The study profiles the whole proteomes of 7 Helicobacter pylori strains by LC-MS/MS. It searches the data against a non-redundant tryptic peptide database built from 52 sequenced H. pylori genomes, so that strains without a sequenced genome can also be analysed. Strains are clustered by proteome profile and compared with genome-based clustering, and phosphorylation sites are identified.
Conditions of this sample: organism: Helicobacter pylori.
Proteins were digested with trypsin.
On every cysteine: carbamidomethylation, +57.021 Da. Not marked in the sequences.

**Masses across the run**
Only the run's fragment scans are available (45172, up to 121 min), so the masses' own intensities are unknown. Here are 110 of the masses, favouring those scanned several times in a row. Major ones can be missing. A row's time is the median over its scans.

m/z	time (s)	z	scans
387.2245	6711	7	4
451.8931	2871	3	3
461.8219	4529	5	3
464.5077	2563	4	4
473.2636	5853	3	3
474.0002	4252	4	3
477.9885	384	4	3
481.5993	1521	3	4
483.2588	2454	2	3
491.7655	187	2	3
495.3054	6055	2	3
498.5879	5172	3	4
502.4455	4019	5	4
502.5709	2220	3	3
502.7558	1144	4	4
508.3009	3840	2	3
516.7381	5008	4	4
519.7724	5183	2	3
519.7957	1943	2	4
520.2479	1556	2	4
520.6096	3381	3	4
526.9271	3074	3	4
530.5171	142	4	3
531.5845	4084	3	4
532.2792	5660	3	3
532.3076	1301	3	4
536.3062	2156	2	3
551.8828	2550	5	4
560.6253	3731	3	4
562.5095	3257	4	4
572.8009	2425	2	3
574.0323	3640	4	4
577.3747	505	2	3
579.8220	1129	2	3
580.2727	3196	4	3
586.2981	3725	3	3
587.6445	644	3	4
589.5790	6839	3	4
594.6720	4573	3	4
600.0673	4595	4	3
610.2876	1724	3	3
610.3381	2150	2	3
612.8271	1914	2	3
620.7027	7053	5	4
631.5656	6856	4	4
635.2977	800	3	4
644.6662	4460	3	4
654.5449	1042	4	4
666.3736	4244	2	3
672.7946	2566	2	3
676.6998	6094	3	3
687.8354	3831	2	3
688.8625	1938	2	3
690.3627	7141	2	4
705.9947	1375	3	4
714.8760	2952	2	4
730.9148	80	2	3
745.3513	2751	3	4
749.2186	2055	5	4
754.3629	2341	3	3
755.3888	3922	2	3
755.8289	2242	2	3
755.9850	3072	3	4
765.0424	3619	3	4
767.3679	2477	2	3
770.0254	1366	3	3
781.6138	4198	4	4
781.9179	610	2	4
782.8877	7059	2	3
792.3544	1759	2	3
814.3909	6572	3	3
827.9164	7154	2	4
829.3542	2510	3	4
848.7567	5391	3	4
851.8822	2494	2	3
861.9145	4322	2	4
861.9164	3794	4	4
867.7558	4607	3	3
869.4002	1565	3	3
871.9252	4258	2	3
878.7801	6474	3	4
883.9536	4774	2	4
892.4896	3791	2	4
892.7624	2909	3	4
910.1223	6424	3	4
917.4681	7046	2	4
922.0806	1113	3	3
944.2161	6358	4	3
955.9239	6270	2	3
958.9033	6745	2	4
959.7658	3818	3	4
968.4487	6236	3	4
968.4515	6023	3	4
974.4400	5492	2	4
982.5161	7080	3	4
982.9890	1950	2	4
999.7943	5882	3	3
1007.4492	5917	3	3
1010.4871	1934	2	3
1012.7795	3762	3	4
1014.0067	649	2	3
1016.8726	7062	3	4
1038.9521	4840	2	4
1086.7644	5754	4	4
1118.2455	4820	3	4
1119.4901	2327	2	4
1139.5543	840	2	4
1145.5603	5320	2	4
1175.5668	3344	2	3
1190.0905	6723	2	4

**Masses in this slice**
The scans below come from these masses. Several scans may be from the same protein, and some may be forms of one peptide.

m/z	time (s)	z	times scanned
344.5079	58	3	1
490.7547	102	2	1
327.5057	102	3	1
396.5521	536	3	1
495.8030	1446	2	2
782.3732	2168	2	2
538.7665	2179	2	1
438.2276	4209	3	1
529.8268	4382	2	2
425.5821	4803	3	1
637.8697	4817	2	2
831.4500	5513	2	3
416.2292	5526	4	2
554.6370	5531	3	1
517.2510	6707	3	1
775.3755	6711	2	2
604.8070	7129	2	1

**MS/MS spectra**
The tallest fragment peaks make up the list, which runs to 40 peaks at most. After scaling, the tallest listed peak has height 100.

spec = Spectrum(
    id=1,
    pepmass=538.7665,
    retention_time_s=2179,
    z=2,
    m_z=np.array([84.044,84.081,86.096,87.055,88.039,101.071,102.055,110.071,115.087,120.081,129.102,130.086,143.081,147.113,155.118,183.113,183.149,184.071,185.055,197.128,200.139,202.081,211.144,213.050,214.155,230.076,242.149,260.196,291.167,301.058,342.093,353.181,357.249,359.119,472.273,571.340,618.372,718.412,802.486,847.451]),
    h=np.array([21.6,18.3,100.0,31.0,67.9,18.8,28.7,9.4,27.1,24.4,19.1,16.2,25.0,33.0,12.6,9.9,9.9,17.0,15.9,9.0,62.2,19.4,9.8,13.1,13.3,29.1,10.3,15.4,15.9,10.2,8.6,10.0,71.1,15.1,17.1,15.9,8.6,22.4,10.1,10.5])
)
Ion assignments:
ion	m/z
y1	147.113
y2	260.196
y3	357.249
y4	472.273
y5	571.340
y6	718.412
y7	847.451
b2	230.076
b3	359.119
y1-18	129.102
y1-17	130.086
b2-17	213.050
b3-17	342.093
a1	87.055
a2	202.081
internal-PL-28	183.149
internal-PL	211.144
imm(E-18)	84.044
imm(K-17)	84.081
imm(L/I)	86.096
imm(D)	88.039
imm(E)	102.055
imm(F)	120.081
ID: NDEFVDPLK
Reliability: 99%
Source protein: Formyltetrahydrofolate deformylase (purU, A0AB36S1E5)

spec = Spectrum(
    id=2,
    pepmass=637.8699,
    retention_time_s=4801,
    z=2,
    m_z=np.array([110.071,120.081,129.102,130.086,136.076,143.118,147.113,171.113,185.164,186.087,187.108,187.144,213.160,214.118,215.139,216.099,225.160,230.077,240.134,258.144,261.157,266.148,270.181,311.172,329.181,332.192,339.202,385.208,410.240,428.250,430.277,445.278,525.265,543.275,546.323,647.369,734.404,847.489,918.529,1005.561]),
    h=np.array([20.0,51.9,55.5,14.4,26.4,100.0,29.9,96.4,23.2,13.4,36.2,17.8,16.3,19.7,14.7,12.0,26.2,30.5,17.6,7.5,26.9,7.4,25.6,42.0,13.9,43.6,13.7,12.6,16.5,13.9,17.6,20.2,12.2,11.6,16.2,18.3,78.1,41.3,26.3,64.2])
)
Ion assignments:
ion	m/z
y1	147.113
y2	261.157
y3	332.192
y4	445.278
y5	546.323
y6	647.369
y7	734.404
y8	847.489
y9	918.529
y10	1005.561
b2	171.113
b3	270.181
b5	428.250
y1-18	129.102
y1-17	130.086
b4-18	339.202
b5-18	410.240
a2	143.118
internal-LV-28	185.164
internal-AN	186.087
internal-VS	187.108
internal-TI-28	187.144
internal-LV	213.160
internal-TI	215.139
internal-VSA-18	240.134
internal-VSA	258.144
ID: GLVSAISTTIANK
Reliability: 99%
Source protein: a variant or close relative of Formyltetrahydrofolate deformylase (purU, A0AB36S1E5)

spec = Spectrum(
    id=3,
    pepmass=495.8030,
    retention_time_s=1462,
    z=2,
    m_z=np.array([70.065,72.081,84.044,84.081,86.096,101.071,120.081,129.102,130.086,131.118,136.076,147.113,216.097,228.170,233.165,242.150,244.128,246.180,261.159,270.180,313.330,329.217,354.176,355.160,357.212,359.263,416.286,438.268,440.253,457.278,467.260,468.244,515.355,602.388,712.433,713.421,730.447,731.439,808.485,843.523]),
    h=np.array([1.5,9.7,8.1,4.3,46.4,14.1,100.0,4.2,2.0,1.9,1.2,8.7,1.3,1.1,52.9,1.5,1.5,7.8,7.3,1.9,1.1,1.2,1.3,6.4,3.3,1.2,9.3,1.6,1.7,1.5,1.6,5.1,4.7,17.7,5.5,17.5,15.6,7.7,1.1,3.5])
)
Ion assignments:
ion	m/z
y1	147.113
y2	246.180
y3	359.263
y4	416.286
y5	515.355
y6	602.388
y7	730.447
y8	843.523
b2	261.159
y1-18	129.102
y1-17	130.086
y2-18	228.170
y7-18	712.433
y7-17	713.421
y7-17^2+	357.212
a2	233.165
internal-QS	216.097
internal-LQ	242.150
internal-SVG	244.128
internal-VGL	270.180
imm(V)	72.081
imm(Q-17)	84.044
imm(K-17)	84.081
imm(L/I)	86.096
imm(Q)	101.071
imm(F)	120.081
ID: FLQSVGLVK
Reliability: 99%
Source protein: RQC P-site tRNA stabilizing factor (rqcP, A0A024C2E2)

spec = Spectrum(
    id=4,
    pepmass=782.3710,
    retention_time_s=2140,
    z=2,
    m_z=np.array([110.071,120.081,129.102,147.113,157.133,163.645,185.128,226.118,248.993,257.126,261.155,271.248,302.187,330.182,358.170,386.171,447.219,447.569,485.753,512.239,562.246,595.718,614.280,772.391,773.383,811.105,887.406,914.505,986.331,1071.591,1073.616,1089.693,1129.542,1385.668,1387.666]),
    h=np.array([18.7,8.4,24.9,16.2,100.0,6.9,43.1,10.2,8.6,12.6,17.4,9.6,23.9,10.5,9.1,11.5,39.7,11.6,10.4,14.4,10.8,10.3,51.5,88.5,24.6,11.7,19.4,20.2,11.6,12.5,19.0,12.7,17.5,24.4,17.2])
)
Ion assignments: no assignments
ID: no reliable match

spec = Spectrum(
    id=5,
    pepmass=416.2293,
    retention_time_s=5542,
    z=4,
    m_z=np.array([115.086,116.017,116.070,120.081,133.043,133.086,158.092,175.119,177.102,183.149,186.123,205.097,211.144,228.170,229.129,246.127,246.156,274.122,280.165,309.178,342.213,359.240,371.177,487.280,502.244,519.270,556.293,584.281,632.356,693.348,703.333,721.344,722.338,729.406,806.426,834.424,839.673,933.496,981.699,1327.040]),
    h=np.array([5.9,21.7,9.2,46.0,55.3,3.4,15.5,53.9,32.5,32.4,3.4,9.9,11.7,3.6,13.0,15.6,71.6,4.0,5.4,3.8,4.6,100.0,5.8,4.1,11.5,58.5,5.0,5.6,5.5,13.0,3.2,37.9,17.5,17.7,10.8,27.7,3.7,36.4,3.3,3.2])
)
Ion assignments:
ion	m/z
y1	175.119
y2	246.156
y3	359.240
y4	519.270
y5	632.356
y6	729.406
b2	205.097
b5	584.281
b6	721.344
b7	834.424
b8	933.496
y1-17	158.092
y2-17	229.129
y3-17	342.213
y4-17	502.244
b6-18	703.333
a2	177.102
a6	693.348
a7	806.426
internal-PL-28	183.149
internal-PL	211.144
internal-LC-28	246.127
internal-LC	274.122
internal-PLC	371.177
internal-HHIV	487.280
imm(F)	120.081
imm(C(cam))	133.043
ID: GFELHHIVPLCLAR
Reliability: 99%
Source protein: Type IIS restriction enzyme R protein (MBOIIR) (A0A6F8EMR2)

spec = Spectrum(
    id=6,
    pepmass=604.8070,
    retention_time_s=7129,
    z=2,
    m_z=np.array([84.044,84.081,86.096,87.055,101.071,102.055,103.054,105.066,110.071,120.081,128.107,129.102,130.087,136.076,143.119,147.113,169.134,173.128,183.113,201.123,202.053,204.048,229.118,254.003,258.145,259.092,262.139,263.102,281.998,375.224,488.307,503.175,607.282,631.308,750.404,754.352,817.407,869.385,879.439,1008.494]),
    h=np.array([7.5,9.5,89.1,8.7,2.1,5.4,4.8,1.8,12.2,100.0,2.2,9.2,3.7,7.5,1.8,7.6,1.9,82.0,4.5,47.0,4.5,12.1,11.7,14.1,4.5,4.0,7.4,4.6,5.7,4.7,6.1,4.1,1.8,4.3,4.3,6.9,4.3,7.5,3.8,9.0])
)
Ion assignments:
ion	m/z
y1	147.113
y2	262.139
y3	375.224
y4	488.307
y6	750.404
y7	879.439
y8	1008.494
b2	201.123
y1-18	129.102
y1-17	130.087
b2-18	183.113
a2	173.128
internal-DL	229.118
internal-EE	259.092
internal-FD	263.102
imm(E-18)	84.044
imm(K-17)	84.081
imm(L/I)	86.096
imm(E)	102.055
imm(F)	120.081
ID: SIEEFDLLDK
Reliability: 99%
Source protein: Type IIS restriction enzyme R protein (MBOIIR) (A0A6F8EMR2)

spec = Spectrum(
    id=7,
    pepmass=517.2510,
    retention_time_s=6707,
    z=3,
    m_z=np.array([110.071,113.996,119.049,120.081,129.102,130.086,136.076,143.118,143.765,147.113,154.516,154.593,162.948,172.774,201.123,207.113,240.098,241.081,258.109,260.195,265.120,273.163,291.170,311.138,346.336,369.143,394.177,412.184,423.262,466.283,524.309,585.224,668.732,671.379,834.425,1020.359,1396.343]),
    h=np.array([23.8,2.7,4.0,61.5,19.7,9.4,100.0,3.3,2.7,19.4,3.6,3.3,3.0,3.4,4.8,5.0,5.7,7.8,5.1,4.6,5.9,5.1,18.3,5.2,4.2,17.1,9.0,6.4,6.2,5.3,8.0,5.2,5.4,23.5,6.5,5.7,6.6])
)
Ion assignments:
ion	m/z
y1	147.113
y2	260.195
y3	423.262
y4	524.309
y5	671.379
y1-18	129.102
y1-17	130.086
b2-18	241.081
b3-18	369.143
b5-18	585.224
internal-SL	201.123
internal-EQ-18	240.098
internal-EQ	258.109
internal-TY	265.120
internal-YF	311.138
internal-YFT-18	394.177
internal-YFT	412.184
imm(F)	120.081
imm(Y)	136.076
ID: EEQESLYFTYIK
Reliability: 98%
Source protein: Type IIS restriction enzyme R protein (MBOIIR) (A0A6F8EMR2)

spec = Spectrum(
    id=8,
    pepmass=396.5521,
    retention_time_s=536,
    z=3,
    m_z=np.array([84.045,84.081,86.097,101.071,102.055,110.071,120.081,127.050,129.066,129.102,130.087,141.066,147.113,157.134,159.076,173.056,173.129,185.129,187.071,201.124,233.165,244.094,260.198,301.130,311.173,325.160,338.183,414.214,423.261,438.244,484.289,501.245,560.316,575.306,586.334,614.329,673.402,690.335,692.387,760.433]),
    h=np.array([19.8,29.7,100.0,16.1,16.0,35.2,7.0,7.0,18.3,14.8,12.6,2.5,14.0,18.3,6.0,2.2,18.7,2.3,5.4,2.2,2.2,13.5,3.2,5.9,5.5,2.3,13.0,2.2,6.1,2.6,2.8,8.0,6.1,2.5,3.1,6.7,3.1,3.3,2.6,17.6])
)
Ion assignments:
ion	m/z
y1	147.113
y2	260.198
y3	423.261
y4	560.316
y5	673.402
y6	760.433
b2	129.066
b3	244.094
y1-18	129.102
y1-17	130.087
a2	101.071
internal-AI-28	157.134
internal-DA-28	159.076
internal-GD	173.056
internal-IS-28	173.129
internal-AI	185.129
internal-DA	187.071
internal-IS	201.124
internal-HY	301.130
internal-SLH	338.183
internal-LHY	414.214
internal-SLHY	501.245
imm(K-17)	84.081
imm(L/I)	86.097
imm(H)	110.071
ID: AGDAISLHYLK
Reliability: 99%
Source protein: RQC P-site tRNA stabilizing factor (rqcP, A0A024C2E2)

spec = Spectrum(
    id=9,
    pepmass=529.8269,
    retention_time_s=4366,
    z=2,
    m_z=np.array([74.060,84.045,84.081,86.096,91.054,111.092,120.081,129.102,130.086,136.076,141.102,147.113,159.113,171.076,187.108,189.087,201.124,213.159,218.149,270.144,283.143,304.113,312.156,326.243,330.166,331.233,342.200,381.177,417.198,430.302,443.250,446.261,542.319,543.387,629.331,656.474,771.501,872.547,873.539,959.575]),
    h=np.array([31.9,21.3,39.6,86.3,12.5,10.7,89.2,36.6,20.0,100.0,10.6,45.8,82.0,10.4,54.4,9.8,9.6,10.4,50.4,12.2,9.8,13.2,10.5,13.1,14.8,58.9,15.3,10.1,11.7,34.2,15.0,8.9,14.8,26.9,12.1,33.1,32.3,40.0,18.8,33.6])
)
Ion assignments:
ion	m/z
y1	147.113
y2	218.149
y3	331.233
y4	430.302
y5	543.387
y6	656.474
y7	771.501
y8	872.547
y9	959.575
b2	187.108
y1-18	129.102
y1-17	130.086
y2-17	201.124
b3-18	270.144
a2	159.113
internal-ST-18	171.076
internal-ST	189.087
internal-LV	213.159
internal-STD	304.113
internal-TDL-18	312.156
internal-LLV	326.243
internal-TDL	330.166
internal-DLL	342.200
internal-STDL	417.198
internal-TDLL	443.250
imm(T)	74.060
imm(K-17)	84.081
imm(L/I)	86.096
ID: VSTDLLVLAK
Reliability: 99%
Source protein: a variant or close relative of Formyltetrahydrofolate deformylase (purU, A0AB36S1E5)

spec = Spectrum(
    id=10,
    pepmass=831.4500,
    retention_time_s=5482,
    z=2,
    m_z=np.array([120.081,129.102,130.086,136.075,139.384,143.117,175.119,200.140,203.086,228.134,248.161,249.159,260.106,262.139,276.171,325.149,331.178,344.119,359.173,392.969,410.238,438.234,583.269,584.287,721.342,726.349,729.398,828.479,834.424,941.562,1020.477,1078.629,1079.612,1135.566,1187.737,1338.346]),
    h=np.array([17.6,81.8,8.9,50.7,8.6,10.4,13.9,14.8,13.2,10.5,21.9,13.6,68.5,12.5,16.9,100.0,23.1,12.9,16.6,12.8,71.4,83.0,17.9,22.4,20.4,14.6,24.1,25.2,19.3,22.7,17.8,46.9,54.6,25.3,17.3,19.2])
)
The same neutral mass as scan 5, at another charge. The peaks in common include that scan's b5, b6, b7, y1 and y6.
Ion assignments:
ion	m/z
y1	175.119
y6	729.398
y7	828.479
y8	941.562
y9	1078.629
b5	584.287
b6	721.342
b7	834.424
imm(F)	120.081
ID: GFELHHIVPLCLAR
Reliability: 90%
Source protein: Type IIS restriction enzyme R protein (MBOIIR) (A0A6F8EMR2)

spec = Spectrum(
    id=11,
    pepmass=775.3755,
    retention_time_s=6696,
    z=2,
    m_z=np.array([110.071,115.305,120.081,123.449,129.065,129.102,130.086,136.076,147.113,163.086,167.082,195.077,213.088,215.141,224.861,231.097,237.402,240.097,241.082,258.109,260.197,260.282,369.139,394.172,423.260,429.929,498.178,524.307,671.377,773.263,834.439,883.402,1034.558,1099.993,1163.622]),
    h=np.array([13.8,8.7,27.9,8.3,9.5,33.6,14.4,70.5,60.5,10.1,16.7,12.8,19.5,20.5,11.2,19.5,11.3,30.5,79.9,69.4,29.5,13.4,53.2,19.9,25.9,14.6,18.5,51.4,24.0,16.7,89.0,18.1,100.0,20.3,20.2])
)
The same neutral mass as scan 7, at another charge and at about the same time. The peaks in common include that scan's y1, y2, y3, y4 and y5.
Ion assignments:
ion	m/z
y1	147.113
y2	260.197
y3	423.260
y4	524.307
y5	671.377
y6	834.439
y8	1034.558
y1-18	129.102
y1-17	130.086
b2-18	241.082
b3-18	369.139
b4-18	498.178
a2	231.097
internal-EQ-18	240.097
internal-EQ	258.109
imm(F)	120.081
imm(Y)	136.076
ID: EEQESLYFTYIK
Reliability: 95%
Other contenders: EQEESLYFTYIK 5%
Source protein: Type IIS restriction enzyme R protein (MBOIIR) (A0A6F8EMR2)

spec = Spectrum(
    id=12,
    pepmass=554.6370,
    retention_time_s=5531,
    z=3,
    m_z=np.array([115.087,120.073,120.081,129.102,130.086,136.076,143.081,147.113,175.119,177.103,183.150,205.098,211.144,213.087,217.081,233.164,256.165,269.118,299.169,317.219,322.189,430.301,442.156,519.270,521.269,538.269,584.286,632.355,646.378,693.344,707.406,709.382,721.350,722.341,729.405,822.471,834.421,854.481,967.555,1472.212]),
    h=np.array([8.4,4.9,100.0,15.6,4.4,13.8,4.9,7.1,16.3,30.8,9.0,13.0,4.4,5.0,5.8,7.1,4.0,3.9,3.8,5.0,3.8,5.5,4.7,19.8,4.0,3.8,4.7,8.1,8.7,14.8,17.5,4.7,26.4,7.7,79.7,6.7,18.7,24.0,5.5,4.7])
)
Same neutral mass as scan 5, in a different charge state and at about the same time. Recurring here: that scan's b2, b5, b6, b7, y1, y4, y5 and y6.
Ion assignments:
ion	m/z
y1	175.119
y4	519.270
y5	632.355
y6	729.405
b2	205.098
b5	584.286
b6	721.350
b7	834.421
a2	177.103
a6	693.344
internal-PL-28	183.150
internal-PL	211.144
imm(F)	120.081
ID: GFELHHIVPLCLAR
Reliability: 99%
Source protein: Type IIS restriction enzyme R protein (MBOIIR) (A0A6F8EMR2)

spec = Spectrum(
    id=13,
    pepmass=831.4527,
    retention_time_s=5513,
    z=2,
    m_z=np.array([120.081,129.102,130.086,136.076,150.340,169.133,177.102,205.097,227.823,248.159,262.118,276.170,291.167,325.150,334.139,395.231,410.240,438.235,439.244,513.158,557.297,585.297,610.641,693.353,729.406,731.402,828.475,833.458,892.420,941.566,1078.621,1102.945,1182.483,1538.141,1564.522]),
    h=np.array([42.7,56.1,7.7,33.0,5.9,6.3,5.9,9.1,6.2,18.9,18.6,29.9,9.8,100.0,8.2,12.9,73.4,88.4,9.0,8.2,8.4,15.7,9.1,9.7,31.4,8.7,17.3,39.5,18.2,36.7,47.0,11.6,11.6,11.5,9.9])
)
The same precursor as scan 10. The peaks in common include scan 10's y6, y7, y8 and y9.
Ion assignments:
ion	m/z
y6	729.406
y7	828.475
y8	941.566
y9	1078.621
b2	205.097
b3	334.139
a2	177.102
imm(F)	120.081
ID: GFELHHIVPLCLAR
Reliability: 90%
Source protein: Type IIS restriction enzyme R protein (MBOIIR) (A0A6F8EMR2)

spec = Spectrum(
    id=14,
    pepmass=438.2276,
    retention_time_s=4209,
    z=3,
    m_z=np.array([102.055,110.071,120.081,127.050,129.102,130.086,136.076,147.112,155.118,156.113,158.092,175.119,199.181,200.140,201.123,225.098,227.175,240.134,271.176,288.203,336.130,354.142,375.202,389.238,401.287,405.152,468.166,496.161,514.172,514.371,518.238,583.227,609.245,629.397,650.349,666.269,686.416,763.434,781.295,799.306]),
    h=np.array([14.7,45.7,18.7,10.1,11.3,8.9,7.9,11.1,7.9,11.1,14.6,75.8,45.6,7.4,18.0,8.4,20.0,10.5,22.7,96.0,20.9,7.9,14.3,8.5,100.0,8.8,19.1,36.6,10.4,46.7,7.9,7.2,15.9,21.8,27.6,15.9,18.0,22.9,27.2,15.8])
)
Ion assignments:
ion	m/z
y1	175.119
y2	288.203
y3	401.287
y4	514.371
y5	629.397
y6	686.416
b3	354.142
b4	514.172
b7	799.306
y1-17	158.092
y2-17	271.176
b3-18	336.130
b4-18	496.161
b5-18	609.245
b6-18	666.269
b7-18	781.295
a1	102.055
internal-LL-28	199.181
internal-SH	225.098
internal-LL	227.175
imm(H)	110.071
ID: ESHCLGDLLLR
Reliability: 99%
Source protein: Formyltetrahydrofolate deformylase (purU, A0AB36S1E5)

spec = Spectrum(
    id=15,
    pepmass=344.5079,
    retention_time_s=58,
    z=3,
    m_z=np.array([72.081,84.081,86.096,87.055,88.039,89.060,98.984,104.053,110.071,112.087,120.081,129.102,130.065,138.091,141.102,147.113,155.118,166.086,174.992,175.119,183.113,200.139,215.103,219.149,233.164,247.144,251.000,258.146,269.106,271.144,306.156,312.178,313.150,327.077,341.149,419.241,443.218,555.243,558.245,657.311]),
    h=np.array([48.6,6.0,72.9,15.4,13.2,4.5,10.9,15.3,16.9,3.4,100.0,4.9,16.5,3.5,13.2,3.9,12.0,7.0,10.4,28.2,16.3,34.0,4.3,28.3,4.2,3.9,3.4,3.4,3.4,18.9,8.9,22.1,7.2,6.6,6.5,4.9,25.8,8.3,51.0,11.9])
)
Ion assignments:
ion	m/z
y1	175.119
y2	312.178
y3	443.218
y4	558.245
y5	657.311
a1	87.055
a2	200.139
internal-VD	215.103
internal-FV-28	219.149
internal-FV	247.144
internal-MH	269.106
imm(V)	72.081
imm(L/I)	86.096
imm(D)	88.039
imm(M)	104.053
imm(H)	110.071
imm(R-17)	112.087
imm(F)	120.081
ID: NLFVDMHR
Reliability: 99%
Source protein: Type IIS restriction enzyme R protein (MBOIIR) (A0A6F8EMR2)

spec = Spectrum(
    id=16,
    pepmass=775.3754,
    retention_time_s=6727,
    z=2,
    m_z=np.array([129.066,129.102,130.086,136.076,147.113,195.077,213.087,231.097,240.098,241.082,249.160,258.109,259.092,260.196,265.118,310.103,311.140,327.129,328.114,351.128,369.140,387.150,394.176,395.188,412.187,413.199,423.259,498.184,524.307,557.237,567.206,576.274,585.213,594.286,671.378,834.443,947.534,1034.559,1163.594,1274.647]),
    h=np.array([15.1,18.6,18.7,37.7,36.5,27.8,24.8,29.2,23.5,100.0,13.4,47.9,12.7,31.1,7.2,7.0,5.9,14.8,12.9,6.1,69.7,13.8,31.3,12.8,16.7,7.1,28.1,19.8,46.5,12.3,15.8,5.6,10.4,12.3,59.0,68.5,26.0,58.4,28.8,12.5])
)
The same precursor as scan 11. The peaks in common include that scan's y1, y2, y3, y4, y5, y6 and y8.
Ion assignments:
ion	m/z
y1	147.113
y2	260.196
y3	423.259
y4	524.307
y5	671.378
y6	834.443
y7	947.534
y8	1034.559
y9	1163.594
b2	259.092
b3	387.150
y1-18	129.102
y1-17	130.086
y10-17	1274.647
b2-18	241.082
b3-18	369.140
b4-18	498.184
b5-18	585.213
a2	231.097
internal-EQ-18	240.098
internal-EQ	258.109
internal-TY	265.118
internal-YF	311.140
internal-YFT-18	394.176
internal-YFT	412.187
imm(Y)	136.076
ID: EEQESLYFTYIK
Reliability: 99%
Source protein: Type IIS restriction enzyme R protein (MBOIIR) (A0A6F8EMR2)

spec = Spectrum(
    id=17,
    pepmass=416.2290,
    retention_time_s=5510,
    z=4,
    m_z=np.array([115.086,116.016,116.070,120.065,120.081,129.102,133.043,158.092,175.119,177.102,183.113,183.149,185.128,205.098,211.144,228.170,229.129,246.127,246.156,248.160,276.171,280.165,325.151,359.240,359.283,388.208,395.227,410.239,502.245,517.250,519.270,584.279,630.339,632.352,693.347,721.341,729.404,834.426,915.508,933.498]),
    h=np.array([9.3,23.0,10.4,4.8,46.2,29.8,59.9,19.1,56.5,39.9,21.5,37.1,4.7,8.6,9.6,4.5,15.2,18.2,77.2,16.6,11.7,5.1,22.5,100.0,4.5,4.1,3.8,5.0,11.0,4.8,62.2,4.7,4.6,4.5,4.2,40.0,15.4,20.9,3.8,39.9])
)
Same precursor as scan 5. The peaks in common include that scan's b7, b8, y1, y2, y3, y4, y5 and y6.
Ion assignments:
ion	m/z
y1	175.119
y2	246.156
y3	359.240
y4	519.270
y5	632.352
y6	729.404
b2	205.098
b5	584.279
b6	721.341
b7	834.426
b8	933.498
y1-17	158.092
y2-17	229.129
y4-17	502.245
a2	177.102
a6	693.347
internal-PL-28	183.149
internal-LA	185.128
internal-PL	211.144
internal-LHH	388.208
internal-ELHH	517.250
imm(F)	120.081
imm(C(cam))	133.043
ID: GFELHHIVPLCLAR
Reliability: 99%
Source protein: Type IIS restriction enzyme R protein (MBOIIR) (A0A6F8EMR2)

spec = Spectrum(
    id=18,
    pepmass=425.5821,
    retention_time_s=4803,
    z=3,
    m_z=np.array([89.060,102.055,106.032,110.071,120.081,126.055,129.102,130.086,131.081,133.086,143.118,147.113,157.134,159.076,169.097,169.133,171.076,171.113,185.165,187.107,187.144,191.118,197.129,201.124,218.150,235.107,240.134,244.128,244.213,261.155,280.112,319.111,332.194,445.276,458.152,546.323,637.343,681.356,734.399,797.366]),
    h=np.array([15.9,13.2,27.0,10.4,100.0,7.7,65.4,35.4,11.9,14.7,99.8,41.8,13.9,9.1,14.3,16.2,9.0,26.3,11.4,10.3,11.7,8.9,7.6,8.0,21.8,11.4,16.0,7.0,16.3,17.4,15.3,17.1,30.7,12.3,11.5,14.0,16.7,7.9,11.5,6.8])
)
The same neutral mass as scan 2, in a different charge state and at about the same time. Shared peaks include scan 2's b2, y1, y2, y3, y4, y5 and y7.
Ion assignments:
ion	m/z
y1	147.113
y2	261.155
y2^2+	131.081
y3	332.194
y4	445.276
y5	546.323
y7	734.399
b2	171.113
y1-18	129.102
y1-17	130.086
y2-17	244.128
a2	143.118
ID: GLVSAISTTIANK
Reliability: 99%
Source protein: a variant or close relative of Formyltetrahydrofolate deformylase (purU, A0AB36S1E5)

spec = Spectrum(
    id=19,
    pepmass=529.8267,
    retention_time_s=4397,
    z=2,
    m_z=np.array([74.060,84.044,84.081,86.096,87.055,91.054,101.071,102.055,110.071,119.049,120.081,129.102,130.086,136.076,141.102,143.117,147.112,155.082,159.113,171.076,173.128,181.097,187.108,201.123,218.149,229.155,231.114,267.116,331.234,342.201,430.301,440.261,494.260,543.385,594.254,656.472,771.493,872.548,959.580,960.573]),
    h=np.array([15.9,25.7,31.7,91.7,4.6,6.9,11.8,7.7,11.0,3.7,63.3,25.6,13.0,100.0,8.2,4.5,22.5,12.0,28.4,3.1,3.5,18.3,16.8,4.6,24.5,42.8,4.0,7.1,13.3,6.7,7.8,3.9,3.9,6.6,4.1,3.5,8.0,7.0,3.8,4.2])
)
The same precursor as scan 9. Shared peaks include that scan's y2, y3, y4, y5, y6, y7, y8 and y9.
Ion assignments:
ion	m/z
y1	147.112
y2	218.149
y3	331.234
y4	430.301
y5	543.385
y6	656.472
y7	771.493
y8	872.548
y9	959.580
b2	187.108
y1-18	129.102
y1-17	130.086
y2-17	201.123
a2	159.113
internal-DLL	342.201
imm(T)	74.060
imm(K-17)	84.081
imm(L/I)	86.096
ID: VSTDLLVLAK
Reliability: 99%
Source protein: a variant or close relative of Formyltetrahydrofolate deformylase (purU, A0AB36S1E5)

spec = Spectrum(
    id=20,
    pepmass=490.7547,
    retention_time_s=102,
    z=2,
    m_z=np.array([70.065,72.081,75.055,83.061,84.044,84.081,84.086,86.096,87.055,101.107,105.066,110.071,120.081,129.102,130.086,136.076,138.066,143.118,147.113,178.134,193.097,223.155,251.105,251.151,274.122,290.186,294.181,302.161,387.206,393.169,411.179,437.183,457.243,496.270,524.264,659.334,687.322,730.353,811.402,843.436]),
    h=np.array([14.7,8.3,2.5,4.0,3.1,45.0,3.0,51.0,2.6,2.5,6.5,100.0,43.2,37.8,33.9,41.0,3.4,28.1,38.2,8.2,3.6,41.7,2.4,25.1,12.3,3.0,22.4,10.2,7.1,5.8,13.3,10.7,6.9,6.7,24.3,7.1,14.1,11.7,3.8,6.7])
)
Ion assignments:
ion	m/z
y1	147.113
y2	294.181
y3	457.243
y5	730.353
y6	843.436
b2	251.151
b3	411.179
b4	524.264
b5	687.322
y1-18	129.102
y1-17	130.086
b3-18	393.169
a2	223.155
a4	496.270
a5	659.334
internal-IC	274.122
internal-ICL	387.206
internal-CLY	437.183
imm(K-17)	84.081
imm(L/I)	86.096
imm(K)	101.107
imm(H)	110.071
imm(F)	120.081
imm(Y)	136.076
ID: HICLYFK
Reliability: 99%
Source protein: Type IIS restriction enzyme R protein (MBOIIR) (A0A6F8EMR2)

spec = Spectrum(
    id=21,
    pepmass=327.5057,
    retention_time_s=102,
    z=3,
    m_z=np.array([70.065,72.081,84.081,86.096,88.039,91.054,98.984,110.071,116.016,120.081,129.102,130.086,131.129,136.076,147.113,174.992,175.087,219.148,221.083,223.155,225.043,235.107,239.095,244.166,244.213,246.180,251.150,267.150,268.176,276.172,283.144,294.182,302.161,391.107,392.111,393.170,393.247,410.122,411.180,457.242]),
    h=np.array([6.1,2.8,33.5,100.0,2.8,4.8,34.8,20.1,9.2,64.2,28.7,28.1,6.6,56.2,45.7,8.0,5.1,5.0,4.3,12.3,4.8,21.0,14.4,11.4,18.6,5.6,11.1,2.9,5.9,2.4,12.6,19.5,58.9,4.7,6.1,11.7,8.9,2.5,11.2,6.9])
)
The same neutral mass as scan 20, in a different charge state and at about the same time. The peaks in common include that scan's b2, b3, y1, y2 and y3.
Ion assignments:
ion	m/z
y1	147.113
y2	294.182
y3	457.242
b2	251.150
b3	411.180
y1-18	129.102
y1-17	130.086
y2-18	276.172
b3-18	393.170
a2	223.155
imm(K-17)	84.081
imm(L/I)	86.096
imm(H)	110.071
imm(F)	120.081
imm(Y)	136.076
ID: HICLYFK
Reliability: 98%
Source protein: Type IIS restriction enzyme R protein (MBOIIR) (A0A6F8EMR2)

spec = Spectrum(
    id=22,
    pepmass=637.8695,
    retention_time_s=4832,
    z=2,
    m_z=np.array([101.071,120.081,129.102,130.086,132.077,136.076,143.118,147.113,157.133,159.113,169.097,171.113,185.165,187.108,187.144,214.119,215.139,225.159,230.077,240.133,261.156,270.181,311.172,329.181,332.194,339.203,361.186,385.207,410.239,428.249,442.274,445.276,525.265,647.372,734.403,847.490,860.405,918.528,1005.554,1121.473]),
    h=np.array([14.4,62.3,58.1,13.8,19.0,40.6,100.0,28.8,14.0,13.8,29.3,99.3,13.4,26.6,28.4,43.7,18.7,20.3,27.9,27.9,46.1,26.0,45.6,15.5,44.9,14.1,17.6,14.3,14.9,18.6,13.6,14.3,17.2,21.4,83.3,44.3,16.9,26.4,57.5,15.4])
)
The same neutral mass as scan 18, at another charge and at about the same time. Shared peaks include that scan's b2, y1, y2, y3, y4 and y7.
Ion assignments:
ion	m/z
y1	147.113
y2	261.156
y3	332.194
y4	445.276
y6	647.372
y7	734.403
y8	847.490
y9	918.528
y10	1005.554
b2	171.113
b3	270.181
b5	428.249
y1-18	129.102
y1-17	130.086
b4-18	339.203
b5-18	410.239
a2	143.118
internal-VS-28	159.113
internal-VS-18	169.097
internal-VS	187.108
internal-TI-28	187.144
internal-TI	215.139
ID: GLVSAISTTIANK
Reliability: 99%
Source protein: a variant or close relative of Formyltetrahydrofolate deformylase (purU, A0AB36S1E5)

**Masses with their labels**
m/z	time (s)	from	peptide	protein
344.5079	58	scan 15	NLFVDMHR	Type IIS restriction enzyme R protein (MBOIIR) (A0A6F8EMR2)
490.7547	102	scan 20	HICLYFK	Type IIS restriction enzyme R protein (MBOIIR) (A0A6F8EMR2)
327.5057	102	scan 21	HICLYFK	Type IIS restriction enzyme R protein (MBOIIR) (A0A6F8EMR2)
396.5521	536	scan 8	AGDAISLHYLK	rqcP
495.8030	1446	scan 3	FLQSVGLVK	rqcP
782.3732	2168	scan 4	unknown	-
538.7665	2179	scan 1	NDEFVDPLK	purU
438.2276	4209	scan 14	ESHCLGDLLLR	purU
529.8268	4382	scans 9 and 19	VSTDLLVLAK	a variant or close relative of purU
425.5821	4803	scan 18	GLVSAISTTIANK	a variant or close relative of purU
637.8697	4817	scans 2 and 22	GLVSAISTTIANK	a variant or close relative of purU
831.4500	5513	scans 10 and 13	GFELHHIVPLCLAR	Type IIS restriction enzyme R protein (MBOIIR) (A0A6F8EMR2)
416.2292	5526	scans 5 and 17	GFELHHIVPLCLAR	Type IIS restriction enzyme R protein (MBOIIR) (A0A6F8EMR2)
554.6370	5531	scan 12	GFELHHIVPLCLAR	Type IIS restriction enzyme R protein (MBOIIR) (A0A6F8EMR2)
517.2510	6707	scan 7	EEQESLYFTYIK	Type IIS restriction enzyme R protein (MBOIIR) (A0A6F8EMR2)
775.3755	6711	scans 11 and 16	EEQESLYFTYIK	Type IIS restriction enzyme R protein (MBOIIR) (A0A6F8EMR2)
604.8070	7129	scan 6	SIEEFDLLDK	Type IIS restriction enzyme R protein (MBOIIR) (A0A6F8EMR2)

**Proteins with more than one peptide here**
- Scans 1, 2, 9, 14, 18, 19 and 22: 4 peptides of Formyltetrahydrofolate deformylase (purU, A0AB36S1E5) or of its close relatives.
- Scans 3 and 8: 2 peptides of RQC P-site tRNA stabilizing factor (rqcP, A0A024C2E2). These scans cover residues 6-14 and 43-53 of its 85 residues.
- Scans 5, 6, 7, 10, 11, 12, 13, 15, 16, 17, 20 and 21: 5 peptides of Type IIS restriction enzyme R protein (MBOIIR) (A0A6F8EMR2). These scans cover residues 116-123, 324-347, 369-375 and 387-398 of its 423 residues.